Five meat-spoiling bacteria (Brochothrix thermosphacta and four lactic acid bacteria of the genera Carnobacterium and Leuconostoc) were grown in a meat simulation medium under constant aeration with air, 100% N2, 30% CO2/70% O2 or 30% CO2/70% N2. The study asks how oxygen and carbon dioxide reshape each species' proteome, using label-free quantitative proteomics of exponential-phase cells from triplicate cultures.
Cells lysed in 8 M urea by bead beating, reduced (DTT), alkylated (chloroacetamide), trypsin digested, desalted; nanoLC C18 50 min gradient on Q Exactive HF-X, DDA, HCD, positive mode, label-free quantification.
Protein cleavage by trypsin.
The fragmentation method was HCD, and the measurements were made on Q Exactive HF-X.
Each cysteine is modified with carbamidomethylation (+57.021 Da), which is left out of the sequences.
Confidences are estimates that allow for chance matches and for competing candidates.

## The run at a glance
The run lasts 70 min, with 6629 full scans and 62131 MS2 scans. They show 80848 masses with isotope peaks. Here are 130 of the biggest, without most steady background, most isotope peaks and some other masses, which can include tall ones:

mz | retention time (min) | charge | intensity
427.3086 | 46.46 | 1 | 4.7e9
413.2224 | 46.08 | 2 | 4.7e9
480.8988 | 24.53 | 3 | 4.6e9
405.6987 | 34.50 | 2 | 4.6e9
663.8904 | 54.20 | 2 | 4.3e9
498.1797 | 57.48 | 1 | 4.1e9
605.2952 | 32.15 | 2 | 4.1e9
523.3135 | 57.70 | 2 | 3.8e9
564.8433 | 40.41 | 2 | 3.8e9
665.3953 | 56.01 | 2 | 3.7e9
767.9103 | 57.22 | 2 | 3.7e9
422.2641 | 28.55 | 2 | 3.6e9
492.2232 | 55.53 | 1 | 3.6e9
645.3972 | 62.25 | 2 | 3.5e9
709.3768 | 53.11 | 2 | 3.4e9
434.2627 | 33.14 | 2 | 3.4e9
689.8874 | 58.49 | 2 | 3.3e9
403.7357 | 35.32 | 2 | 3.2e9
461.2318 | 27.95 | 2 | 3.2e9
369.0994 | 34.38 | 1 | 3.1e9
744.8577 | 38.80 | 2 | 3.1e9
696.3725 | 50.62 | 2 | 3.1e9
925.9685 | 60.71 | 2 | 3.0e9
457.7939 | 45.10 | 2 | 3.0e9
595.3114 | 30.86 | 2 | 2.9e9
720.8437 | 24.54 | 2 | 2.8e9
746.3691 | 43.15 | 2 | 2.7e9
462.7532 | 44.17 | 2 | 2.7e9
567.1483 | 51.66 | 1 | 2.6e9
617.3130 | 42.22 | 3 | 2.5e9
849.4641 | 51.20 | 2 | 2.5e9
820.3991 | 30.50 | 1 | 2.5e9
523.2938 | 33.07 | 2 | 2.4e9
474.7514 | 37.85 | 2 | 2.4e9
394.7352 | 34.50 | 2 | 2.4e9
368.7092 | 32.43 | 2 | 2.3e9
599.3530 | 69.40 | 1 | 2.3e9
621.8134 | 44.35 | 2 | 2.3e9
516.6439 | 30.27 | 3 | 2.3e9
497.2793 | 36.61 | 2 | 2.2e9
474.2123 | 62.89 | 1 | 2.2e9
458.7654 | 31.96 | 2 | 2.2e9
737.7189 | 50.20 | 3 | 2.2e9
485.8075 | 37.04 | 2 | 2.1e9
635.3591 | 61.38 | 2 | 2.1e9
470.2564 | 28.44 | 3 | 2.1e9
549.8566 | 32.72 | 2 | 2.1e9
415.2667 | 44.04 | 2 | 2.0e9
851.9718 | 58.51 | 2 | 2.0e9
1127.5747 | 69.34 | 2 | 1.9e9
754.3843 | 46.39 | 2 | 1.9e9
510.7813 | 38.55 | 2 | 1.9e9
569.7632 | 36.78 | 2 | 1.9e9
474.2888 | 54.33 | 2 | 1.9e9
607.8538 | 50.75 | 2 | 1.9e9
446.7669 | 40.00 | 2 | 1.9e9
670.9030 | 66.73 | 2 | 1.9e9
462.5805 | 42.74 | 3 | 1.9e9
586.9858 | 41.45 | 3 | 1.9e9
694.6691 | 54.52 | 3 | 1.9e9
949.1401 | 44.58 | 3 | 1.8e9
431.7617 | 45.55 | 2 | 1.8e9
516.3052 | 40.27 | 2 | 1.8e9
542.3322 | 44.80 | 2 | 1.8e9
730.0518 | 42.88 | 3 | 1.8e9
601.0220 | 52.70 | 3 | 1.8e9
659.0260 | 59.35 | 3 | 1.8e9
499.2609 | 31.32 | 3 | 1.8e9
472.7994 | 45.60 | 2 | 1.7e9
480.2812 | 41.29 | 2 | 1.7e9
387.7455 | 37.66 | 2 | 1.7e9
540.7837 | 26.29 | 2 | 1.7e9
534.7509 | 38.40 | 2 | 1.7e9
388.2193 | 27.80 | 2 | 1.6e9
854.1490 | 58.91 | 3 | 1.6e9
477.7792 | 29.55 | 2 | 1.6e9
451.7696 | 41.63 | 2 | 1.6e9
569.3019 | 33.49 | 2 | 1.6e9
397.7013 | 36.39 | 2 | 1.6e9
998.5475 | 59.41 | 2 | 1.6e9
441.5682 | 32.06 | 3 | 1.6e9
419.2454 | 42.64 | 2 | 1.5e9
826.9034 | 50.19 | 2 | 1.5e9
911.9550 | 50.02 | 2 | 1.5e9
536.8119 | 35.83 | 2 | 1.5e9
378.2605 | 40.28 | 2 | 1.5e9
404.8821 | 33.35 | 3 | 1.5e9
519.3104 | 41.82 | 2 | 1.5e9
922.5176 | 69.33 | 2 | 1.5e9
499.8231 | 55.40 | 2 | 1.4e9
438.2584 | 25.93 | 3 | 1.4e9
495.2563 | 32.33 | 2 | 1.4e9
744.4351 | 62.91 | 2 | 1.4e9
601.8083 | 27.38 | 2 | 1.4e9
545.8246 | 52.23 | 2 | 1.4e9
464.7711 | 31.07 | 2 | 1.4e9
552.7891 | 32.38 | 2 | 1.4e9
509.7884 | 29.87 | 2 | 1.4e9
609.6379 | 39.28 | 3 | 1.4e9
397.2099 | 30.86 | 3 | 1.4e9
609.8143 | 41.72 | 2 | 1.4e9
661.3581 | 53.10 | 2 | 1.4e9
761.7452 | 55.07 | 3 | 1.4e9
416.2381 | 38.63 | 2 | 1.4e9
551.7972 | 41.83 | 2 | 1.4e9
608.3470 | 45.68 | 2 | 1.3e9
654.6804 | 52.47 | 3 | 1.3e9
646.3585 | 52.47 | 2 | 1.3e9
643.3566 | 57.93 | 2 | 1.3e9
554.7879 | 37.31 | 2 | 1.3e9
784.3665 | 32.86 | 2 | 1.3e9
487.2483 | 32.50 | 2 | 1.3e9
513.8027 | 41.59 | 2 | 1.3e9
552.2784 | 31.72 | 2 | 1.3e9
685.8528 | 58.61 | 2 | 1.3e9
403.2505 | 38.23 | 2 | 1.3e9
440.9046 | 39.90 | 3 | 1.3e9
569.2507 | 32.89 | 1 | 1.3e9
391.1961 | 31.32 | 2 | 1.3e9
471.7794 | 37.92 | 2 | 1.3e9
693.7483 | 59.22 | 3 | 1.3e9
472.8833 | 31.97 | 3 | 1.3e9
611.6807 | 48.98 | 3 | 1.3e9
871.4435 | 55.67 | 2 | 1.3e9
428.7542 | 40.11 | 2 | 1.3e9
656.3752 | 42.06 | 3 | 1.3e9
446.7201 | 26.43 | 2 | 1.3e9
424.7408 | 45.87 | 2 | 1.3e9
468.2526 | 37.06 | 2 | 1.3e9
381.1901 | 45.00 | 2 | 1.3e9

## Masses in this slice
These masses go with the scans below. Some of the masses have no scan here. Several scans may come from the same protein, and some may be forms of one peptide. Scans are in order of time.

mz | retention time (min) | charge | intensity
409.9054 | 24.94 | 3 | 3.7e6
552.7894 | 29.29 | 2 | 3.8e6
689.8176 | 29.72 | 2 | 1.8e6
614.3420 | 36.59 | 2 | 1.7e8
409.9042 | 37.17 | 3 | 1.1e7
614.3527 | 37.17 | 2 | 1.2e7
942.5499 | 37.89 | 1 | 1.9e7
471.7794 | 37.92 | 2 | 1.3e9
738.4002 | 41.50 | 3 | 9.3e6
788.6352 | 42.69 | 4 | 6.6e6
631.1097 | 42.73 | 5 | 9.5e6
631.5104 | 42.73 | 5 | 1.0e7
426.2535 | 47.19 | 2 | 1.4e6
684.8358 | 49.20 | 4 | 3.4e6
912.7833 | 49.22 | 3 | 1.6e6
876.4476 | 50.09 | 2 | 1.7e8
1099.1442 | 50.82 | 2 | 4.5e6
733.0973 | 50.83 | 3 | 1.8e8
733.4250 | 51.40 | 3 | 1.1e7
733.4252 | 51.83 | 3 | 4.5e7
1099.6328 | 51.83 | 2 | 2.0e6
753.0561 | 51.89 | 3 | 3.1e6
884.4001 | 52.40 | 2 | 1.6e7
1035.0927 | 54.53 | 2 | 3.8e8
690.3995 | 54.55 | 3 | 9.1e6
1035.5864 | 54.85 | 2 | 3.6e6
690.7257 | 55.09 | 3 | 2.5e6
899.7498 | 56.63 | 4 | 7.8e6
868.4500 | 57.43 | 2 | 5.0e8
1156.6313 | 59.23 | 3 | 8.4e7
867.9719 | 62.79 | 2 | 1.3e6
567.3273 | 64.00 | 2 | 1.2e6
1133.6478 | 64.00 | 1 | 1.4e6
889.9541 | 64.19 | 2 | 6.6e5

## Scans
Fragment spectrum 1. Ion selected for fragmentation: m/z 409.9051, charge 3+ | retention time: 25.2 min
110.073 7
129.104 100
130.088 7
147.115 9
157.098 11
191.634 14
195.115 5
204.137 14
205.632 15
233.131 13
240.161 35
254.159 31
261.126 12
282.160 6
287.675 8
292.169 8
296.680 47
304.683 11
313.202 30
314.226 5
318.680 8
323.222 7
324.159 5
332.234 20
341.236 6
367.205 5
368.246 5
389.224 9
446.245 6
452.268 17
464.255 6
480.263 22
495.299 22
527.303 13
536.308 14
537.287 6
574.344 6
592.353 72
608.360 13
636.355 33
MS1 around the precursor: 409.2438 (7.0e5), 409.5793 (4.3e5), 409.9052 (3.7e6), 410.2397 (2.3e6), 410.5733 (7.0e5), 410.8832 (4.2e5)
Possible identities:
1. GVRPPEPYKGK (almost certain, 99%)
Source protein: Large ribosomal subunit protein uL6 (rplF, A0AAW9K4H2)
Matched peaks: a2 at 129.104, y1-NH3 at 130.088, y1 at 147.115, b2 at 157.098, int(PP) at 195.115, y2 at 204.137, b4++ at 205.632, int(PY-CO) at 233.131, b5++ at 254.159, int(PY) at 261.126, int(YK) at 292.169, y5++ at 296.680, b3 at 313.202, b6++ at 318.680, int(PPE) at 324.159, y3 at 332.234, b7++ at 367.205, int(PYK) at 389.224, int(PYKG) at 446.245, int(RPPE) at 480.263, y4 at 495.299, y9-H2O++ at 527.303, y9++ at 536.308, y5 at 592.353, a6 at 608.360, b6 at 636.355

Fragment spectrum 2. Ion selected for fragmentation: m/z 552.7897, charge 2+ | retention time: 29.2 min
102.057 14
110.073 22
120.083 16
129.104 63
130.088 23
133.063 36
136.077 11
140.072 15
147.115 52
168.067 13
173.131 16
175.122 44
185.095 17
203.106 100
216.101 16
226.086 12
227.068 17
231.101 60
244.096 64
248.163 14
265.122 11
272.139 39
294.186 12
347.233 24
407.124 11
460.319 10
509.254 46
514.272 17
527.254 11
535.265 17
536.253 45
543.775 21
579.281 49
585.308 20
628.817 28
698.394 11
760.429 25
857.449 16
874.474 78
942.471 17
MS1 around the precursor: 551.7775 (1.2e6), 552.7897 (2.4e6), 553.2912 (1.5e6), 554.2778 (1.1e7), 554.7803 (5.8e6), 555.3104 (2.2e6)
Possible identities:
1. TENGNEITVK (almost certain, 99%)
Source protein: Large ribosomal subunit protein uL6 (rplF, A0AAW9K4H2)
Matched peaks: imm E at 102.057, y1-H2O at 129.104, y1-NH3 at 130.088, y1 at 147.115, a2 at 203.106, b2 at 231.101, y3 at 347.233, y4 at 460.319, y7 at 760.429, y8-NH3 at 857.449, y8 at 874.474

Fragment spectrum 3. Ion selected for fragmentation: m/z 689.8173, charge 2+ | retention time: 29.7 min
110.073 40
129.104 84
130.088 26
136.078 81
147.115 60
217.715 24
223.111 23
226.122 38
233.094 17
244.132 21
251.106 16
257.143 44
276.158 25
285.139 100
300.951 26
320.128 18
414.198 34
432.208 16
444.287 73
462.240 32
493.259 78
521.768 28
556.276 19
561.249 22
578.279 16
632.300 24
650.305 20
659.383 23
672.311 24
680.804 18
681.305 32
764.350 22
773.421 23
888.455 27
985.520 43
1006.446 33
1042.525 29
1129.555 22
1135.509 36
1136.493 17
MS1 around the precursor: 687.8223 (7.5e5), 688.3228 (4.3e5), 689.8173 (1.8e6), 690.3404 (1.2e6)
Possible identities:
1. DKENQNGMWEK (almost certain, 99%)
Source protein: Allantoinase (allB, A0AAW9JXF0)
Matched peaks: y1-H2O at 129.104, y1-NH3 at 130.088, y1 at 147.115, b2-H2O at 226.122, b2 at 244.132, y2 at 276.158, y3 at 462.240, y10++ at 632.300, y5 at 650.305, p-H2O++ at 680.804, p-NH3++ at 681.305, y6 at 764.350, y8 at 1006.446, y9 at 1135.509

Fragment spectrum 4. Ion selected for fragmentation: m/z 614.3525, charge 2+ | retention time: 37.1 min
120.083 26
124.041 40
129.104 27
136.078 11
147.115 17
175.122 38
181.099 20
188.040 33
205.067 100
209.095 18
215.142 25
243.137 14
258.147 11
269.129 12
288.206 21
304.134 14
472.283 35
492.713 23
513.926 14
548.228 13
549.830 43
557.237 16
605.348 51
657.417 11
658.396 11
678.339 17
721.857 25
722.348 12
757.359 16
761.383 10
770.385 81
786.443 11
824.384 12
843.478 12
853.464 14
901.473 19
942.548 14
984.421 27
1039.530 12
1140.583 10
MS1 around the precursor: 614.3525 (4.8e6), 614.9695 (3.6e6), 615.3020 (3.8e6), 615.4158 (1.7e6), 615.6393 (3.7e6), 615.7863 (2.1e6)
Possible identities:
1. ERVGELAANIR (almost certain, 99%)
Source protein: Large ribosomal subunit protein uL6 (rplF, A0AAW9K4H2)
Matched peaks: y1 at 175.122, b2-NH3 at 269.129, y2 at 288.206, y10++ at 549.830, p-H2O++ at 605.348, y6 at 657.417, y8 at 843.478, y9 at 942.548
Probably co-isolated: GM(ox)VPSGASTGEHEAVELR, charge 3, m/z 614.97; its peaks: b2 at 205.067, b3 at 304.134, y7 at 853.464, y9 at 1039.530, y10 at 1140.583

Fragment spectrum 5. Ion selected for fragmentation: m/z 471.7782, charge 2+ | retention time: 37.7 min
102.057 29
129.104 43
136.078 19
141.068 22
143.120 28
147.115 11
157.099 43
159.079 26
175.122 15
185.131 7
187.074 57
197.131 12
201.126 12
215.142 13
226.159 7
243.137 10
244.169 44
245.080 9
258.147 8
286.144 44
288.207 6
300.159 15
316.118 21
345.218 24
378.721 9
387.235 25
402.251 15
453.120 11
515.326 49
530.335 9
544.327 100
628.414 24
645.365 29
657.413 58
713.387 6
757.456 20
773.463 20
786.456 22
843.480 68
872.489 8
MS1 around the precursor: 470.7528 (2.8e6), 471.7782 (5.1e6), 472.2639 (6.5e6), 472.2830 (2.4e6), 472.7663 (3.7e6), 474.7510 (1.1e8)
Relative to scan 4, this peptide measures about 285.15 Da lighter. Recurring here: that scan's y1, y2, y6 and y8.
Possible identities:
1. VGELAANIR (almost certain, 99%)
Source protein: Large ribosomal subunit protein uL6 (rplF, A0AAW9K4H2)
Matched peaks: imm E at 102.057, a2 at 129.104, b2 at 157.099, y1 at 175.122, int(LA) at 185.131, int(EL-CO) at 215.142, int(EL) at 243.137, a3 at 258.147, b3 at 286.144, y2 at 288.207, int(GEL) at 300.159, y3 at 402.251, y5 at 544.327, y6 at 657.413, y7 at 786.456, y8 at 843.480
Probably co-isolated: ADELGITPK, charge 2, m/z 472.27; its peaks: y1 at 147.115, b2 at 187.074, y2 at 244.169, b3 at 316.118, y3 at 345.218, y5 at 515.326, y6 at 628.414, y7 at 757.456, y8 at 872.489

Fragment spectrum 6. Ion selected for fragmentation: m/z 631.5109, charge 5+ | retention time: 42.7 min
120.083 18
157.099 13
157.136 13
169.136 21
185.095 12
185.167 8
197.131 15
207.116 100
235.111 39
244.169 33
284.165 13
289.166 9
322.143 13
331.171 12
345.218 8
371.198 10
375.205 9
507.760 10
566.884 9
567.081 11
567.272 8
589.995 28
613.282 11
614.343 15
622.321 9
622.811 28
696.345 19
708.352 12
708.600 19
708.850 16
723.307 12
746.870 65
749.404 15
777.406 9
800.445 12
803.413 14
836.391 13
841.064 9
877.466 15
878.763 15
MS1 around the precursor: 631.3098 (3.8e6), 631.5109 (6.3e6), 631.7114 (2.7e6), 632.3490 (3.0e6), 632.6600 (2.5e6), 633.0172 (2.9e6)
Possible identities:
1. SFSPVITM(ox)HTEGNEITFTRPNDDKENR at M+2 (highly likely, 85%)
Source protein: Large ribosomal subunit protein uL6 (rplF, A0AAW9K4H2)
Matched peaks: imm F at 120.083, int(SP-CO) at 157.099, int(PV-CO) at 169.136, int(SP) at 185.095, int(PV) at 197.131, a2 at 207.116, b2 at 235.111, int(SPV) at 284.165, y2 at 289.166, b3 at 322.143, y5++ at 331.171, y24^5 at 566.884, y24^5 isotope at 567.081, y10++ at 622.811, y11++ at 696.345, y12++ at 746.870, y13++ at 803.413, y21+++ at 841.064, y22+++ at 878.763

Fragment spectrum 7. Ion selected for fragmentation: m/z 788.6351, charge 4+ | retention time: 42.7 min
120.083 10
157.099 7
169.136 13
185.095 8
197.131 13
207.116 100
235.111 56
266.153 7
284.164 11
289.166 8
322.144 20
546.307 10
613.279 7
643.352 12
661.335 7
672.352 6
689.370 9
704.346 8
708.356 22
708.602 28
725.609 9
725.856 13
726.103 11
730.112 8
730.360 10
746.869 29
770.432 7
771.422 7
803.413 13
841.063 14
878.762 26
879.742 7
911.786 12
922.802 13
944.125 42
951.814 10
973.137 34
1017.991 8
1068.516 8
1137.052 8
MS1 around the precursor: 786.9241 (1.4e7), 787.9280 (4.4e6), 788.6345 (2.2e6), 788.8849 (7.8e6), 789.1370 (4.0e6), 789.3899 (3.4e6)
Possible identities:
1. SFSPVITM(ox)HTEGNEITFTRPNDDKENR (almost certain, 99%)
Source protein: Large ribosomal subunit protein uL6 (rplF, A0AAW9K4H2)
Matched peaks: imm F at 120.083, int(SP-CO) at 157.099, int(PV-CO) at 169.136, int(SP) at 185.095, int(PV) at 197.131, a2 at 207.116, b2 at 235.111, int(SPV-H2O) at 266.153, int(SPV) at 284.164, y2 at 289.166, b3 at 322.144, y4 at 546.307, y5 at 661.335, y25++++ at 730.112, y25++++ isotope at 730.360, y12++ at 746.869, y13++ at 803.413, y21+++ at 841.063, y22+++ at 878.762, y23+++ at 911.786, y24+++ at 944.125, y25+++ at 973.137, y17++ at 1017.991, y18++ at 1068.516, y19++ at 1137.052

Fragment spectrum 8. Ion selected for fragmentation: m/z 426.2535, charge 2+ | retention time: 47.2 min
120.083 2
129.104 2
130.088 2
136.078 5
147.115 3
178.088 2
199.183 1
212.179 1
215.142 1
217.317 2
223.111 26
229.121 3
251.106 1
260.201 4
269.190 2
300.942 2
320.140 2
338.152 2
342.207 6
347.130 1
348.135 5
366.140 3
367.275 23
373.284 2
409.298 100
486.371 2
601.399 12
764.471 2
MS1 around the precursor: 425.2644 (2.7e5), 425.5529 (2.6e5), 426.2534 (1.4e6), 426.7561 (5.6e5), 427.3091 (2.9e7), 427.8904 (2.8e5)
Possible identities:
1. SYDLLIK (almost certain, 99%)
Source protein: Allantoinase (allB, A0AAW9JXF0)
Matched peaks: y1-H2O at 129.104, y1-NH3 at 130.088, imm Y at 136.078, y1 at 147.115, a2 at 223.111, b2 at 251.106, y2 at 260.201, int(DLL) at 342.207, y3 at 373.284, y4 at 486.371, y5 at 601.399, y6 at 764.471

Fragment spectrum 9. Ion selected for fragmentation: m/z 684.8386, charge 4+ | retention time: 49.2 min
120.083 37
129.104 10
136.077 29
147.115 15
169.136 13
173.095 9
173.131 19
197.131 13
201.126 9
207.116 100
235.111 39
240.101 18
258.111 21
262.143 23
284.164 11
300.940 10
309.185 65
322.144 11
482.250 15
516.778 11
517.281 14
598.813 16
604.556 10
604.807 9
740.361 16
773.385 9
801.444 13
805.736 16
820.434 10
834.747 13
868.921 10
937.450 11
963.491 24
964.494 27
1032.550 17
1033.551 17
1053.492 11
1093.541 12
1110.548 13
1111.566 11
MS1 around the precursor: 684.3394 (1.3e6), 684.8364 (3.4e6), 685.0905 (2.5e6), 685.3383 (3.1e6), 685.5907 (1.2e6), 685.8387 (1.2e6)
Against scan 7, this peptide measures about 415.19 Da lighter. Shared peaks include that scan's b2 and b3. Moved by the same mass, divided by the ion's charge: scan 7's y22+++ to 740.361 (y19+++ here), y23+++ to 773.385 (y20+++ here), y24+++ to 805.736 (y21+++ here), y25+++ to 834.747 (y22+++ here).
Possible identities:
1. SFSPVITMHTEGNEITFTRPNDDK (highly likely, 90%)
Source protein: Large ribosomal subunit protein uL6 (rplF, A0AAW9K4H2)
Matched peaks: imm F at 120.083, y1-H2O at 129.104, y1 at 147.115, int(PV-CO) at 169.136, int(PV) at 197.131, a2 at 207.116, b2 at 235.111, y2 at 262.143, int(SPV) at 284.164, b3 at 322.144, y21++++ at 604.556, y21++++ isotope at 604.807, y19+++ at 740.361, y20+++ at 773.385, y21+++ at 805.736, y22+++ at 834.747, y15++ at 868.921, y16++ at 937.450, y18++ at 1053.492, y9 at 1093.541

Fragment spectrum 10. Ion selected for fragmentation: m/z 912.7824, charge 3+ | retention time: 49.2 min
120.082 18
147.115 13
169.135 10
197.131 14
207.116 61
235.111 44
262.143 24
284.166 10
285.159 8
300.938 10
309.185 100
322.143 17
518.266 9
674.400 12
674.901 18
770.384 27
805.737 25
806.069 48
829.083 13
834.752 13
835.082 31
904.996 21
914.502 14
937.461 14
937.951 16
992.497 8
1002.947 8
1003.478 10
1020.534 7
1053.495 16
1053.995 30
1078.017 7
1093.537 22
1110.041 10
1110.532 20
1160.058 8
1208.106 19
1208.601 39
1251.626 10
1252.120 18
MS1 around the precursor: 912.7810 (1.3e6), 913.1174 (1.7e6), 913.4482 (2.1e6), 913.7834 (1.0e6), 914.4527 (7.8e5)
The same neutral mass as scan 9, at another charge and at about the same time. Shared peaks include scan 9's b2, b3, y1, y2, y9, y18++, y21+++ and y22+++.
Possible identities:
1. SFSPVITMHTEGNEITFTRPNDDK (highly likely, 90%)
Source protein: Large ribosomal subunit protein uL6 (rplF, A0AAW9K4H2)
Matched peaks: imm F at 120.082, y1 at 147.115, a2 at 207.116, b2 at 235.111, y2 at 262.143, int(SPV) at 284.166, b3 at 322.143, b5 at 518.266, y21+++ at 805.737, y21+++ isotope at 806.069, y22+++ at 834.752, y22+++ isotope at 835.082, b17-H2O++ at 937.461, b17-NH3++ at 937.951, y8 at 992.497, y18++ at 1053.495, y18++ isotope at 1053.995, y9 at 1093.537, y19++ at 1110.041, y21++ at 1208.106, y21++ isotope at 1208.601, y22++ at 1251.626, y22++ isotope at 1252.120

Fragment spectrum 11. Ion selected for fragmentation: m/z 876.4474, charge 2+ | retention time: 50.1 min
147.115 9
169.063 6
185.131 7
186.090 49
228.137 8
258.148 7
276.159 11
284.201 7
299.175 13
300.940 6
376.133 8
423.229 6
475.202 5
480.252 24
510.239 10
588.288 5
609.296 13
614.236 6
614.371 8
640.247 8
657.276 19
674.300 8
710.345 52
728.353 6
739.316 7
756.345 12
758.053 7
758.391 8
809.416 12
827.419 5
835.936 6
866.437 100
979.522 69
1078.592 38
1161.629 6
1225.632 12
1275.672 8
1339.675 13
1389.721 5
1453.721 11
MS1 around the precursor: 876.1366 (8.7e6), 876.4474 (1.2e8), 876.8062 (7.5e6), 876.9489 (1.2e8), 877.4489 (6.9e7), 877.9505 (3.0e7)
Possible identities:
1. ANLNNM(ox)VIGVTEGFEK (almost certain, 99%)
Source protein: Large ribosomal subunit protein uL6 (rplF, A0AAW9K4H2)
Matched peaks: y1 at 147.115, b2-NH3 at 169.063, b2 at 186.090, int(NL) at 228.137, y2-H2O at 258.148, y2 at 276.159, b3 at 299.175, int(NNM(ox)) at 376.133, y3 at 423.229, int(NNM(ox)V) at 475.202, y4 at 480.252, b5-NH3 at 510.239, y5 at 609.296, b6-NH3 at 657.276, b6 at 674.300, y6 at 710.345, b7-NH3 at 756.345, y7 at 809.416, y8 at 866.437, y9 at 979.522, y10 at 1078.592, y11-CH4SO at 1161.629, y11 at 1225.632, y12-CH4SO at 1275.672, y12 at 1339.675, y13-CH4SO at 1389.721, y13 at 1453.721

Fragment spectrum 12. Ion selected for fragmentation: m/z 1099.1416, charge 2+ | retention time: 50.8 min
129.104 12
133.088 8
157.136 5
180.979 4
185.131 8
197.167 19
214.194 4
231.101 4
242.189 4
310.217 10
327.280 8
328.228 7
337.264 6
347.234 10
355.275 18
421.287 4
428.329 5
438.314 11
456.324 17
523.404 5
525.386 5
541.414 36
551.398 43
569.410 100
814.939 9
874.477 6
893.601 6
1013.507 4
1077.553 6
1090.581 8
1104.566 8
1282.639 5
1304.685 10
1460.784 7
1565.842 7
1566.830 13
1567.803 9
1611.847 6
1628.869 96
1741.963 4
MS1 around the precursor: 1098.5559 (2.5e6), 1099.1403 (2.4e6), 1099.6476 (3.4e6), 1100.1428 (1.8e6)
Possible identities:
1. KIITIPAGVTVTENGNEITVK (highly likely, 90%)
Source protein: Large ribosomal subunit protein uL6 (rplF, A0AAW9K4H2)
Matched peaks: y1-H2O at 129.104, a2 at 214.194, int(TE) at 231.101, b2 at 242.189, int(IIT-H2O) at 310.217, a3 at 327.280, int(IIT) at 328.228, b3-H2O at 337.264, y3 at 347.234, b3 at 355.275, a4 at 428.329, b4-H2O at 438.314, b4 at 456.324, a5 at 541.414, b5-H2O at 551.398, b5 at 569.410, y16++ at 814.939, y8 at 874.477, b9 at 893.601, y10 at 1104.566, y12 at 1304.685, y14 at 1460.784, y16-NH3 at 1611.847, y16 at 1628.869, y17 at 1741.963

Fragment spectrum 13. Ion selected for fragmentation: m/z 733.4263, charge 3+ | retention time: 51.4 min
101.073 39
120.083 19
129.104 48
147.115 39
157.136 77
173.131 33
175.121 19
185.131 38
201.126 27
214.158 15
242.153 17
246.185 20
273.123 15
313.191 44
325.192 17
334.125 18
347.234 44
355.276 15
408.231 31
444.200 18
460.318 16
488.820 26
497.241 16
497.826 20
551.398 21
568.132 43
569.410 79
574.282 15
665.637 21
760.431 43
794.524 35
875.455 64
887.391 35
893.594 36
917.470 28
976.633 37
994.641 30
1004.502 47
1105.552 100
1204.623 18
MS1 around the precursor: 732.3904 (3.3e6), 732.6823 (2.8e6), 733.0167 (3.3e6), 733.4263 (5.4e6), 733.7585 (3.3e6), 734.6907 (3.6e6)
Compared with scan 12, the neutral mass is about 0.99 Da heavier. Shared peaks include that scan's b3, b5, b9 and y3. Moved by the same mass: that scan's y8 to 875.455, y10 to 1105.552.
Possible identities:
1. KIITIPAGVTVTEN(deam)GNEITVK (almost certain, 99%)
Source protein: Large ribosomal subunit protein uL6 (rplF, A0AAW9K4H2)
Matched peaks: y1-H2O at 129.104, y1 at 147.115, int(VT-CO) at 173.131, int(VT) at 201.126, y2 at 246.185, int(PAGV) at 325.192, y3 at 347.234, b3 at 355.276, y4 at 460.318, b10-H2O++ at 488.820, b10++ at 497.826, b5-H2O at 551.398, b5 at 569.410, y7 at 760.431, b8 at 794.524, y8 at 875.455, b9 at 893.594, b10-H2O at 976.633, b10 at 994.641, y9 at 1004.502, y10 at 1105.552, y11 at 1204.623

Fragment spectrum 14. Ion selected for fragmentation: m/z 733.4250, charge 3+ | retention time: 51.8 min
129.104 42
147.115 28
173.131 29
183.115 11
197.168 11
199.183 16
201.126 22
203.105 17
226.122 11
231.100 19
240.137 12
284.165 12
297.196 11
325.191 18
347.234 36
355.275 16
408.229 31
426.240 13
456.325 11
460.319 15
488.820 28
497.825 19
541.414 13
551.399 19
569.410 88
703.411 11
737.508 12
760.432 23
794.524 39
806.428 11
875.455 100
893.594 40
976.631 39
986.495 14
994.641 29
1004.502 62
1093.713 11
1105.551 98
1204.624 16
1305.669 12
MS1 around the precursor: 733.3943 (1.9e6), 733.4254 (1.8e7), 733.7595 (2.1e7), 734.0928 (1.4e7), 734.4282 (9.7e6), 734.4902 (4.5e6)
The same precursor as scan 13 and at about the same time. Shared peaks include scan 13's y1, y3, y4, y7, y8, y9, y10 and y11.
Possible identities:
1. KIITIPAGVTVTEN(deam)GNEITVK (almost certain, 99%)
Source protein: Large ribosomal subunit protein uL6 (rplF, A0AAW9K4H2)
Matched peaks: y1-H2O at 129.104, y1 at 147.115, int(VT-CO) at 173.131, int(VT-H2O) at 183.115, int(VT) at 201.126, int(TE-CO) at 203.105, int(PAG) at 226.122, int(TE) at 231.100, int(PAGV) at 325.191, y3 at 347.234, b3 at 355.275, int(PAGVT) at 426.240, b4 at 456.325, y4 at 460.319, b10-H2O++ at 488.820, b10++ at 497.825, a5 at 541.414, b5-H2O at 551.399, b5 at 569.410, y6 at 703.411, b7 at 737.508, y7 at 760.432, b8 at 794.524, y16-H2O++ at 806.428, y8 at 875.455, b9 at 893.594, b10-H2O at 976.631, y9-H2O at 986.495, b10 at 994.641, y9 at 1004.502, b11 at 1093.713, y10 at 1105.551, y11 at 1204.624, y12 at 1305.669

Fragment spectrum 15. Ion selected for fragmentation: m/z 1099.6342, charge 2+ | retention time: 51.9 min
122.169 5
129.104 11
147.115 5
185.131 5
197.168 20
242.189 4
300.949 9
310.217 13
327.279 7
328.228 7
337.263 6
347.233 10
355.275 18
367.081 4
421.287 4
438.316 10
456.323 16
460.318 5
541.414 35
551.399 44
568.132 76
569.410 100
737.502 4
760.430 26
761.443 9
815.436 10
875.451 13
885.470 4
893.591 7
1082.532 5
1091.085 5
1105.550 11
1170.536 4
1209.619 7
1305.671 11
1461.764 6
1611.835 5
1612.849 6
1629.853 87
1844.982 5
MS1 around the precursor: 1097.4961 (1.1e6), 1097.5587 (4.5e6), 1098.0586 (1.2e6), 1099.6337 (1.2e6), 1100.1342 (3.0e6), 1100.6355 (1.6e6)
Same neutral mass as scan 14, at another charge and at about the same time. Shared peaks include that scan's b9, y1, y3, y4, y7, y8, y10 and y12.
Possible identities:
1. KIITIPAGVTVTEN(deam)GNEITVK (almost certain, 98%)
Source protein: Large ribosomal subunit protein uL6 (rplF, A0AAW9K4H2)
Matched peaks: y1-H2O at 129.104, y1 at 147.115, b2 at 242.189, int(IIT-H2O) at 310.217, a3 at 327.279, int(IIT) at 328.228, b3-H2O at 337.263, y3 at 347.233, b3 at 355.275, b4-H2O at 438.316, b4 at 456.323, y4 at 460.318, a5 at 541.414, b5-H2O at 551.399, b5 at 569.410, b7 at 737.502, y7 at 760.430, y16++ at 815.436, y8 at 875.451, b9 at 893.591, y10 at 1105.550, y12 at 1305.671, y14 at 1461.764, y16-H2O at 1611.835, y16-H2O isotope at 1612.849, y16 at 1629.853

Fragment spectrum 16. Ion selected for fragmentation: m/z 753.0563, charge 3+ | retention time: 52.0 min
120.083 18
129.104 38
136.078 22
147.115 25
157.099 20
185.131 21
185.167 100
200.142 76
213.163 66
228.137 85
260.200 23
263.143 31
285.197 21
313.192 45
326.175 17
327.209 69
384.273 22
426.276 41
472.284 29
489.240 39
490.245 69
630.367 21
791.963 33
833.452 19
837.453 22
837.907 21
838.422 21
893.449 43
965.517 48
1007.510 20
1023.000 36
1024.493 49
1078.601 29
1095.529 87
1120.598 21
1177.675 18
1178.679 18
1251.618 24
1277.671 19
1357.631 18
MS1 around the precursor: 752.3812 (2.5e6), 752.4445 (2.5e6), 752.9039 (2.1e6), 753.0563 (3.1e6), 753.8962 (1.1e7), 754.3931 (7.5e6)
Possible identities:
1. VLAGEIAFVTSDHSPCTPDLK (highly likely, 90%)
Source protein: Allantoinase (allB, A0AAW9JXF0)
Matched peaks: imm F at 120.083, y1-H2O at 129.104, y1 at 147.115, a2 at 185.167, b2 at 213.163, y2 at 260.200, int(PDL) at 326.175, y4 at 472.284, y15++ at 837.907, b17++ at 893.449, y19++ at 1023.000, y12 at 1357.631
Probably co-isolated: VGVGVAMGNAFEEVK, charge 2, m/z 753.90; its peaks: b2 at 157.099, b4 at 313.192, y9 at 1024.493, y10 at 1095.529, y12 at 1251.618

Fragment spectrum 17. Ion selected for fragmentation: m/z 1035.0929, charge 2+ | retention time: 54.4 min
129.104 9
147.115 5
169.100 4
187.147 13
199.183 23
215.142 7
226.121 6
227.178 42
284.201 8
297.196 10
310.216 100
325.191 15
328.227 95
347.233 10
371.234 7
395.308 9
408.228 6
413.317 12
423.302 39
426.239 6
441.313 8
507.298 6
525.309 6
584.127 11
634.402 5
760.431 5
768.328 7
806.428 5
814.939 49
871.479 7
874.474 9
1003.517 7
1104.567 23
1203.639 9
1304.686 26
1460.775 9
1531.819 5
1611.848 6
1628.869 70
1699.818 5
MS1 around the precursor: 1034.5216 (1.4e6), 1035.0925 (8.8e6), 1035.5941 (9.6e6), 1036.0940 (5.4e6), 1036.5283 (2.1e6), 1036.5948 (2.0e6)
Against scan 12, this peptide measures about 128.10 Da lighter. Shared peaks include scan 12's y3, y8, y10, y12, y14, y16 and y16++. Shifted by that mass: that scan's b3 to 227.178 (b2 here), b4 to 328.227 (b3 here), b5 to 441.313 (b4 here).
Possible identities:
1. IITIPAGVTVTENGNEITVK (almost certain, 99%)
Source protein: Large ribosomal subunit protein uL6 (rplF, A0AAW9K4H2)
Matched peaks: y1-H2O at 129.104, y1 at 147.115, int(PA) at 169.100, int(IT-CO) at 187.147, a2 at 199.183, int(IT) at 215.142, int(PAG) at 226.121, b2 at 227.178, b3-H2O at 310.216, int(PAGV) at 325.191, b3 at 328.227, y3 at 347.233, a4 at 413.317, b4-H2O at 423.302, int(PAGVT) at 426.239, b4 at 441.313, int(PAGVTV) at 525.309, y7 at 760.431, y16-NH3++ at 806.428, y16++ at 814.939, y17++ at 871.479, y8 at 874.474, y9 at 1003.517, y10 at 1104.567, y11 at 1203.639, y12 at 1304.686, y14 at 1460.775, y15 at 1531.819, y16-NH3 at 1611.848, y16 at 1628.869

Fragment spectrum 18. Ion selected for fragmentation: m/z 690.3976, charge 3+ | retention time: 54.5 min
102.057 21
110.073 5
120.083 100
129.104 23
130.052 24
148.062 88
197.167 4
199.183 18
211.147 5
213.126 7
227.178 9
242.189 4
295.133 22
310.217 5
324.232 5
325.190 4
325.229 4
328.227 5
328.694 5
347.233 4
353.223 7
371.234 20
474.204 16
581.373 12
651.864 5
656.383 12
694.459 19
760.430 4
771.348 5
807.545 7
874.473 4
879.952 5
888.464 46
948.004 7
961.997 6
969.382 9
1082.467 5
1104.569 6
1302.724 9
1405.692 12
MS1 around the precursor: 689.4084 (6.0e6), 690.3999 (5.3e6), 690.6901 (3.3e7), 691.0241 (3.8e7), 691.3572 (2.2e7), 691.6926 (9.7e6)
The same neutral mass as scan 17, at another charge and at about the same time. Shared peaks include that scan's b2, b3, y3, y7, y8 and y10.
Possible identities:
1. IITIPAGVTVTENGNEITVK (highly likely, 90%)
Source protein: Large ribosomal subunit protein uL6 (rplF, A0AAW9K4H2)
Matched peaks: imm E at 102.057, y1-H2O at 129.104, a2 at 199.183, b2 at 227.178, b3-H2O at 310.217, b3 at 328.227, y3 at 347.233, y7 at 760.430, y8 at 874.473, y10 at 1104.569
Probably co-isolated: KIEPILINEDHPFGGDFE, charge 3, m/z 690.69; its peaks: y1 at 148.062, b2 at 242.189, y2 at 295.133, b3 at 371.234, b5 at 581.373, b6 at 694.459, b7 at 807.545, b11 at 1302.724

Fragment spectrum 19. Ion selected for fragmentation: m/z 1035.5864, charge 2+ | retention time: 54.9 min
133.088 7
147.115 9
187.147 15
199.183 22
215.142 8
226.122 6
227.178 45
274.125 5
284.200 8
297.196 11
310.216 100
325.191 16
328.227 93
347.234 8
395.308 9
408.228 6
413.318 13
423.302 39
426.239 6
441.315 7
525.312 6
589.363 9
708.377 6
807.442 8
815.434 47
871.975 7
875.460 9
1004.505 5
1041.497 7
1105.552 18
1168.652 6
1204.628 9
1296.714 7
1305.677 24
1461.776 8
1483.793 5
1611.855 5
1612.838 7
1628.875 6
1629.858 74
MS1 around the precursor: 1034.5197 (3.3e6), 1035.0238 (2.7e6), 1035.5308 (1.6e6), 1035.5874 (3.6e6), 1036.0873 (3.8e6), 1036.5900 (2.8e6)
Relative to scan 17, this peptide measures about 0.99 Da heavier. Recurring here: scan 17's b2, b3, b4, y1 and y3. Moved by the same mass: scan 17's y8 to 875.460, y9 to 1004.505, y10 to 1105.552, y11 to 1204.628, y12 to 1305.677.
Possible identities:
1. IITIPAGVTVTEN(deam)GNEITVK (more likely than not, 70%)
2. IITIPAGVTVTENGN(deam)EITVK (less likely, 30%)
Source protein: Large ribosomal subunit protein uL6 (rplF, A0AAW9K4H2)
Matched peaks, assuming the first: y1 at 147.115, int(IT-CO) at 187.147, a2 at 199.183, int(IT) at 215.142, int(PAG) at 226.122, b2 at 227.178, b3-H2O at 310.216, int(PAGV) at 325.191, b3 at 328.227, y3 at 347.234, a4 at 413.318, b4-H2O at 423.302, int(PAGVT) at 426.239, b4 at 441.315, int(PAGVTV) at 525.312, y5 at 589.363, y16++ at 815.434, y17++ at 871.975, y8 at 875.460, y9 at 1004.505, y10 at 1105.552, y11 at 1204.628, y12 at 1305.677, y14 at 1461.776, y16-H2O at 1611.855, y16-NH3 at 1612.838, y16 at 1629.858

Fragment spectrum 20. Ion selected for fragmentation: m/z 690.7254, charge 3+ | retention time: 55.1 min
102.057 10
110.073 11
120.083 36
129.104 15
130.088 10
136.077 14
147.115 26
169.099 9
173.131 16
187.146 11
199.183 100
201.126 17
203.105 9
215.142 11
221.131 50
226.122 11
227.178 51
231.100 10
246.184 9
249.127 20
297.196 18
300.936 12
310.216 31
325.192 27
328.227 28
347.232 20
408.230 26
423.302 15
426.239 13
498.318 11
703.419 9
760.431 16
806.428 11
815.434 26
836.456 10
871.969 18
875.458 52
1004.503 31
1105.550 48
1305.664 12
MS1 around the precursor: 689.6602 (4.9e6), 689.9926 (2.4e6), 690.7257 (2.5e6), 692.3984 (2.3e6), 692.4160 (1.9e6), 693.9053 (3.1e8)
Compared with scan 17, this peptide measures about 0.98 Da heavier. Recurring here: scan 17's b2, b3, y1, y3 and y7. Shifted by that mass, divided by the ion's charge: that scan's y8 to 875.458, y9 to 1004.503, y10 to 1105.550, y12 to 1305.664, y16++ to 815.434.
Possible identities:
1. IITIPAGVTVTEN(deam)GNEITVK (almost certain, 99%)
Source protein: Large ribosomal subunit protein uL6 (rplF, A0AAW9K4H2)
Matched peaks: imm E at 102.057, y1-H2O at 129.104, y1-NH3 at 130.088, y1 at 147.115, int(PA) at 169.099, int(VT-CO) at 173.131, int(IT-CO) at 187.146, a2 at 199.183, int(VT) at 201.126, int(TE-CO) at 203.105, int(IT) at 215.142, int(PAG) at 226.122, b2 at 227.178, int(TE) at 231.100, y2 at 246.184, b3-H2O at 310.216, int(PAGV) at 325.192, b3 at 328.227, y3 at 347.232, b4-H2O at 423.302, int(PAGVT) at 426.239, y7 at 760.431, y16-H2O++ at 806.428, y16++ at 815.434, y17++ at 871.969, y8 at 875.458, y9 at 1004.503, y10 at 1105.550, y12 at 1305.664

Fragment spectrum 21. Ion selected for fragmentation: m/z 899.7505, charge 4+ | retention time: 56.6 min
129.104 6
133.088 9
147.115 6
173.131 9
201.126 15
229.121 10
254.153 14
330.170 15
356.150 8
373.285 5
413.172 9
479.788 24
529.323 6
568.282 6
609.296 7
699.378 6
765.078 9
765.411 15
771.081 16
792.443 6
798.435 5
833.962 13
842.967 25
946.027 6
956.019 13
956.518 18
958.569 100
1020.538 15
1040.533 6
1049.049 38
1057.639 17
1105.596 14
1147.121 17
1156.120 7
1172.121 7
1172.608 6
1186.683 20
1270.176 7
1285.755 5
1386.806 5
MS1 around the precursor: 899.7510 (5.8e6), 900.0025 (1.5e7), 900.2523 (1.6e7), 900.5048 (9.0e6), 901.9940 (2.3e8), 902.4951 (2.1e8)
Possible identities:
1. KLVLNVGYSHPVEFTPEEGITVEVPSNTSVIIK (highly likely, 90%)
Source protein: Large ribosomal subunit protein uL6 (rplF, A0AAW9K4H2)
Matched peaks: y1-H2O at 129.104, y1 at 147.115, int(TV-CO) at 173.131, int(TV) at 201.126, int(VE) at 229.121, int(TVE) at 330.170, int(PEE) at 356.150, y3 at 373.285, int(PEEG) at 413.172, y9++ at 479.788, y10++ at 529.323, b21+++ at 771.081, b14++ at 792.443, b15-H2O++ at 833.962, b15++ at 842.967, b17++ at 956.019, b17++ isotope at 956.518, y9 at 958.569, b18++ at 1020.538, b19-NH3++ at 1040.533, b19++ at 1049.049, y10 at 1057.639, b20++ at 1105.596, b21-H2O++ at 1147.121, b21++ at 1156.120, y11 at 1186.683, b23++ at 1270.176, y12 at 1285.755, y13 at 1386.806

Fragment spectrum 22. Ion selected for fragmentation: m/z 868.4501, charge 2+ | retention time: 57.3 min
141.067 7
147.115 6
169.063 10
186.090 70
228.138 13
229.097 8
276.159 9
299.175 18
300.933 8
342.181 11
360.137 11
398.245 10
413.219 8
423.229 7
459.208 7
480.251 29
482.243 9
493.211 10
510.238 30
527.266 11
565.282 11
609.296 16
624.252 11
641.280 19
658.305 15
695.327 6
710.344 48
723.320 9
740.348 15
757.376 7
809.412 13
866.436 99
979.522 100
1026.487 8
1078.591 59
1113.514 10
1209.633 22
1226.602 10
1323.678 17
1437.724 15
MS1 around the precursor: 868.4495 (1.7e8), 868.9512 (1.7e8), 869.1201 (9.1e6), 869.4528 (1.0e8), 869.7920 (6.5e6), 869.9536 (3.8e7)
Against scan 11, this peptide measures about 15.99 Da lighter. Shared peaks include scan 11's y3, y4, y5, y6, y7, y8, y9 and y10. Moved by the same mass: that scan's b6 to 658.305, y11 to 1209.633, y12 to 1323.678, y13 to 1437.724.
Possible identities:
1. ANLNNMVIGVTEGFEK (almost certain, 99%)
Source protein: Large ribosomal subunit protein uL6 (rplF, A0AAW9K4H2)
Matched peaks: y1 at 147.115, b2-NH3 at 169.063, b2 at 186.090, int(NL) at 228.138, int(NN) at 229.097, y2 at 276.159, b3 at 299.175, int(NLN) at 342.181, int(NNM) at 360.137, b4 at 413.219, y3 at 423.229, int(NNMV) at 459.208, y4 at 480.251, b5-NH3 at 510.238, b5 at 527.266, y5 at 609.296, b6-NH3 at 641.280, b6 at 658.305, y6 at 710.344, b7-NH3 at 740.348, b7 at 757.376, y7 at 809.412, y8 at 866.436, y9 at 979.522, y10 at 1078.591, y11 at 1209.633, y12 at 1323.678, y13 at 1437.724
Probably co-isolated: AAAALILSGLCAEGYTR, charge 2, m/z 868.96; its peaks: b5 at 398.245, y9 at 1026.487, y10 at 1113.514, y11 at 1226.602

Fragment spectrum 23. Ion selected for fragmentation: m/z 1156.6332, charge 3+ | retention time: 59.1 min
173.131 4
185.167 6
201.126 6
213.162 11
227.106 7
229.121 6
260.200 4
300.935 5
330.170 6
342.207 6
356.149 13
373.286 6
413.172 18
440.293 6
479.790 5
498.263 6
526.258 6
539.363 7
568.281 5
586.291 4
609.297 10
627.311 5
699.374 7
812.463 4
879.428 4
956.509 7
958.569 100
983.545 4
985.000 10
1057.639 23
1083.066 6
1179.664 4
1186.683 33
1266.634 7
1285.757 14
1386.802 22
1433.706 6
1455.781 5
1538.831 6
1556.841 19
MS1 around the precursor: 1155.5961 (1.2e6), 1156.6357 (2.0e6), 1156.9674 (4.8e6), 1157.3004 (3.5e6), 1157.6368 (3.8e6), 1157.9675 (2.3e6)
Relative to scan 21, the neutral mass is about 128.10 Da lighter. The peaks in common include scan 21's y3, y9, y9++, y10, y11, y12 and y13. Shifted by that mass, divided by the ion's charge: scan 21's b19++ to 985.000 (b18++ here).
Possible identities:
1. LVLNVGYSHPVEFTPEEGITVEVPSNTSVIIK (highly likely, 90%)
Source protein: Large ribosomal subunit protein uL6 (rplF, A0AAW9K4H2)
Matched peaks: int(TV-CO) at 173.131, a2 at 185.167, int(TV) at 201.126, b2 at 213.162, int(PE) at 227.106, int(VE) at 229.121, y2 at 260.200, int(TVE) at 330.170, int(PEE) at 356.149, y3 at 373.286, int(PEEG) at 413.172, b4 at 440.293, y9++ at 479.790, int(PEEGI) at 526.258, b5 at 539.363, int(PSNTSV) at 586.291, int(PEEGIT) at 627.311, y9 at 958.569, b9 at 983.545, b18++ at 985.000, y10 at 1057.639, b20-H2O++ at 1083.066, b11 at 1179.664, y11 at 1186.683, y12 at 1285.757, y13 at 1386.802, b13 at 1455.781, b14-H2O at 1538.831, b14 at 1556.841

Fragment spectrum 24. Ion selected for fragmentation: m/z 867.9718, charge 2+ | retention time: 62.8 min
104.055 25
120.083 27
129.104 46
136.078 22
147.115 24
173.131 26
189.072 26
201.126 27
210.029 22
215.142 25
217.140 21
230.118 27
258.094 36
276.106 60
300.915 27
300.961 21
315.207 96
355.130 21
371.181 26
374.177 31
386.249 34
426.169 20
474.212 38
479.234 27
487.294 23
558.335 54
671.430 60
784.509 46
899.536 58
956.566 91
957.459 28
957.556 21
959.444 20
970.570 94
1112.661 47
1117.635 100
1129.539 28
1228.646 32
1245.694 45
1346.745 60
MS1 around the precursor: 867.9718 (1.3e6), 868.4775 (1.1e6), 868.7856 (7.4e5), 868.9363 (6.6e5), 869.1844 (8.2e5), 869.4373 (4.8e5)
Possible identities:
1. GMSLTQFADIIATAPAK (almost certain, 99%)
Source protein: Allantoinase (allB, A0AAW9JXF0)
Matched peaks: imm M at 104.055, imm F at 120.083, y1-H2O at 129.104, y1 at 147.115, b2 at 189.072, y2-NH3 at 201.126, int(LT) at 215.142, int(TQ) at 230.118, b3-H2O at 258.094, b3 at 276.106, y3 at 315.207, b4-H2O at 371.181, y4 at 386.249, y5 at 487.294, y6 at 558.335, y8 at 784.509, y9 at 899.536, y10 at 970.570, y11 at 1117.635, y12 at 1245.694, y13 at 1346.745

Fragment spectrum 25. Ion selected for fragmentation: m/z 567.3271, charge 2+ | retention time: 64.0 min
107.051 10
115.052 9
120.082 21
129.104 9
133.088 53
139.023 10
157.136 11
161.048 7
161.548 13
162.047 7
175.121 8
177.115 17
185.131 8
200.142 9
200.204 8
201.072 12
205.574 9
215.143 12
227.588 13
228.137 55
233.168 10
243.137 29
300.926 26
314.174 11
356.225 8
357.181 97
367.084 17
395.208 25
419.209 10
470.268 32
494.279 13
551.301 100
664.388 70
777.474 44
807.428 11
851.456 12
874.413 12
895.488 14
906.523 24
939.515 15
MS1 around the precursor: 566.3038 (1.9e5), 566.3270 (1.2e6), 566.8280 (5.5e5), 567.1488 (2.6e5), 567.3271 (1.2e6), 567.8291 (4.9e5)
Possible identities:
1. (carb)-ALELIGVGYR (highly likely, 90%)
Source protein: Large ribosomal subunit protein uL6 (rplF, A0AAW9K4H2)
Matched peaks: b1 at 115.052, y1 at 175.121, a2 at 200.142, int(LE-CO) at 215.143, b2 at 228.137, int(LE) at 243.137, int(LEL) at 356.225, b3 at 357.181, y3 at 395.208, b4 at 470.268, y4 at 494.279, y5 at 551.301, y6 at 664.388, y7 at 777.474, y8 at 906.523

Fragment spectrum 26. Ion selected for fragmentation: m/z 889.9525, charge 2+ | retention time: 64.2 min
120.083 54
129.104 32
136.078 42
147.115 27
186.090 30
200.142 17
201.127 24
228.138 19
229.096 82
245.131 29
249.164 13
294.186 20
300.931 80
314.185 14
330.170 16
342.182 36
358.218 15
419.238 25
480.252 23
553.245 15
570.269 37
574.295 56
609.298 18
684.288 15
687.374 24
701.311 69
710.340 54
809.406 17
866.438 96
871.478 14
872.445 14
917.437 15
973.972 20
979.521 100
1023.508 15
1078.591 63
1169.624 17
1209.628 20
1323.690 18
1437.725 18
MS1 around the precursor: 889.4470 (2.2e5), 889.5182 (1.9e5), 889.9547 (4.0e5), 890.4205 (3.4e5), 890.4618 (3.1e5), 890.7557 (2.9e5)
Compared with scan 22, the neutral mass is about 43.00 Da heavier. Recurring here: that scan's y6, y7, y8, y9, y10, y11, y12 and y13. Moved by the same mass: scan 22's b2 to 229.096, b3 to 342.182, b5 to 570.269, b6 to 701.311.
Possible identities:
1. (carb)-ANLNNMVIGVTEGFEK (more likely than not, 80%)
Source protein: Large ribosomal subunit protein uL6 (rplF, A0AAW9K4H2), if the peptide is right
Matched peaks: imm F at 120.083, y1-H2O at 129.104, y1 at 147.115, int(NL-CO) at 200.142, int(VT) at 201.127, int(NL) at 228.138, b2 at 229.096, a3 at 314.185, int(VTE) at 330.170, b3 at 342.182, y4 at 480.252, b5-NH3 at 553.245, b5 at 570.269, y5 at 609.298, b6-NH3 at 684.288, b6 at 701.311, y6 at 710.340, y7 at 809.406, y8 at 866.438, y9 at 979.521, y10 at 1078.591, y11 at 1209.628, y12 at 1323.690, y13 at 1437.725

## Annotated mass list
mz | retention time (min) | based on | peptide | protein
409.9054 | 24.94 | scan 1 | GVRPPEPYKGK | rplF
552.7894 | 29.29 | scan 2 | TENGNEITVK | rplF
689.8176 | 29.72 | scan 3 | DKENQNGMWEK | allB
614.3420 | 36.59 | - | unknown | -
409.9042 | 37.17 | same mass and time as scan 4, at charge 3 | ERVGELAANIR | rplF
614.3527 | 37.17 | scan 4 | ERVGELAANIR | rplF
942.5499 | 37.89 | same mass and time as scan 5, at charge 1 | VGELAANIR | rplF
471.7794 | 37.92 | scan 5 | VGELAANIR | rplF
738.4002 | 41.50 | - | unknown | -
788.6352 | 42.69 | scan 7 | SFSPVITM(ox)HTEGNEITFTRPNDDKENR | rplF
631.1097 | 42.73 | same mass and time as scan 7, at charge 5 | SFSPVITM(ox)HTEGNEITFTRPNDDKENR | rplF
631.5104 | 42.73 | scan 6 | SFSPVITM(ox)HTEGNEITFTRPNDDKENR at M+2 | rplF
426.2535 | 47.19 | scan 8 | SYDLLIK | allB
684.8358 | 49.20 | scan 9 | SFSPVITMHTEGNEITFTRPNDDK | rplF
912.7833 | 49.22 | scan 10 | SFSPVITMHTEGNEITFTRPNDDK | rplF
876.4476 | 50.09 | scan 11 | ANLNNM(ox)VIGVTEGFEK | rplF
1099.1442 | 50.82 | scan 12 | KIITIPAGVTVTENGNEITVK | rplF
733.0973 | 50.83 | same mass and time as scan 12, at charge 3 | KIITIPAGVTVTENGNEITVK | rplF
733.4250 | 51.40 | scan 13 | KIITIPAGVTVTEN(deam)GNEITVK | rplF
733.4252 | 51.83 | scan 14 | KIITIPAGVTVTEN(deam)GNEITVK | rplF
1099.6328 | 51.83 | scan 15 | KIITIPAGVTVTEN(deam)GNEITVK | rplF
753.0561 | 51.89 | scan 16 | VLAGEIAFVTSDHSPCTPDLK | allB
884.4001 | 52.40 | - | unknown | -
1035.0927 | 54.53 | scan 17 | IITIPAGVTVTENGNEITVK | rplF
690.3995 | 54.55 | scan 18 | IITIPAGVTVTENGNEITVK | rplF
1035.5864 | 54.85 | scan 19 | IITIPAGVTVTEN(deam)GNEITVK (site uncertain) | rplF
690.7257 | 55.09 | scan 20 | IITIPAGVTVTEN(deam)GNEITVK | rplF
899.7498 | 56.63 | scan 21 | KLVLNVGYSHPVEFTPEEGITVEVPSNTSVIIK | rplF
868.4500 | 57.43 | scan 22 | ANLNNMVIGVTEGFEK | rplF
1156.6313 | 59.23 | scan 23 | LVLNVGYSHPVEFTPEEGITVEVPSNTSVIIK | rplF
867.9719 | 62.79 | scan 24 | GMSLTQFADIIATAPAK | allB
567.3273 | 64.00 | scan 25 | (carb)-ALELIGVGYR | rplF
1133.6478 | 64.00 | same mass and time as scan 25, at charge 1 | (carb)-ALELIGVGYR | rplF
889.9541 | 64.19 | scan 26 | (carb)-ANLNNMVIGVTEGFEK (uncertain) | rplF, if the peptide is right

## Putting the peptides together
- Scans 1, 2, 4, 5, 6, 7, 9, 10, 11, 12, 13, 14, 15, 17, 18, 19, 20, 21, 22, 23 and 25: 12 peptides of Large ribosomal subunit protein uL6 (rplF, A0AAW9K4H2). These scans cover residues 7-27, 36-62, 70-95, 102-134 and 139-160 of its 178 residues. Scan 26 may belong here too.
- Scans 3, 8, 16 and 24: 4 peptides of Allantoinase (allB, A0AAW9JXF0). These scans cover residues 2-8, 297-328 and 359-375 of its 455 residues.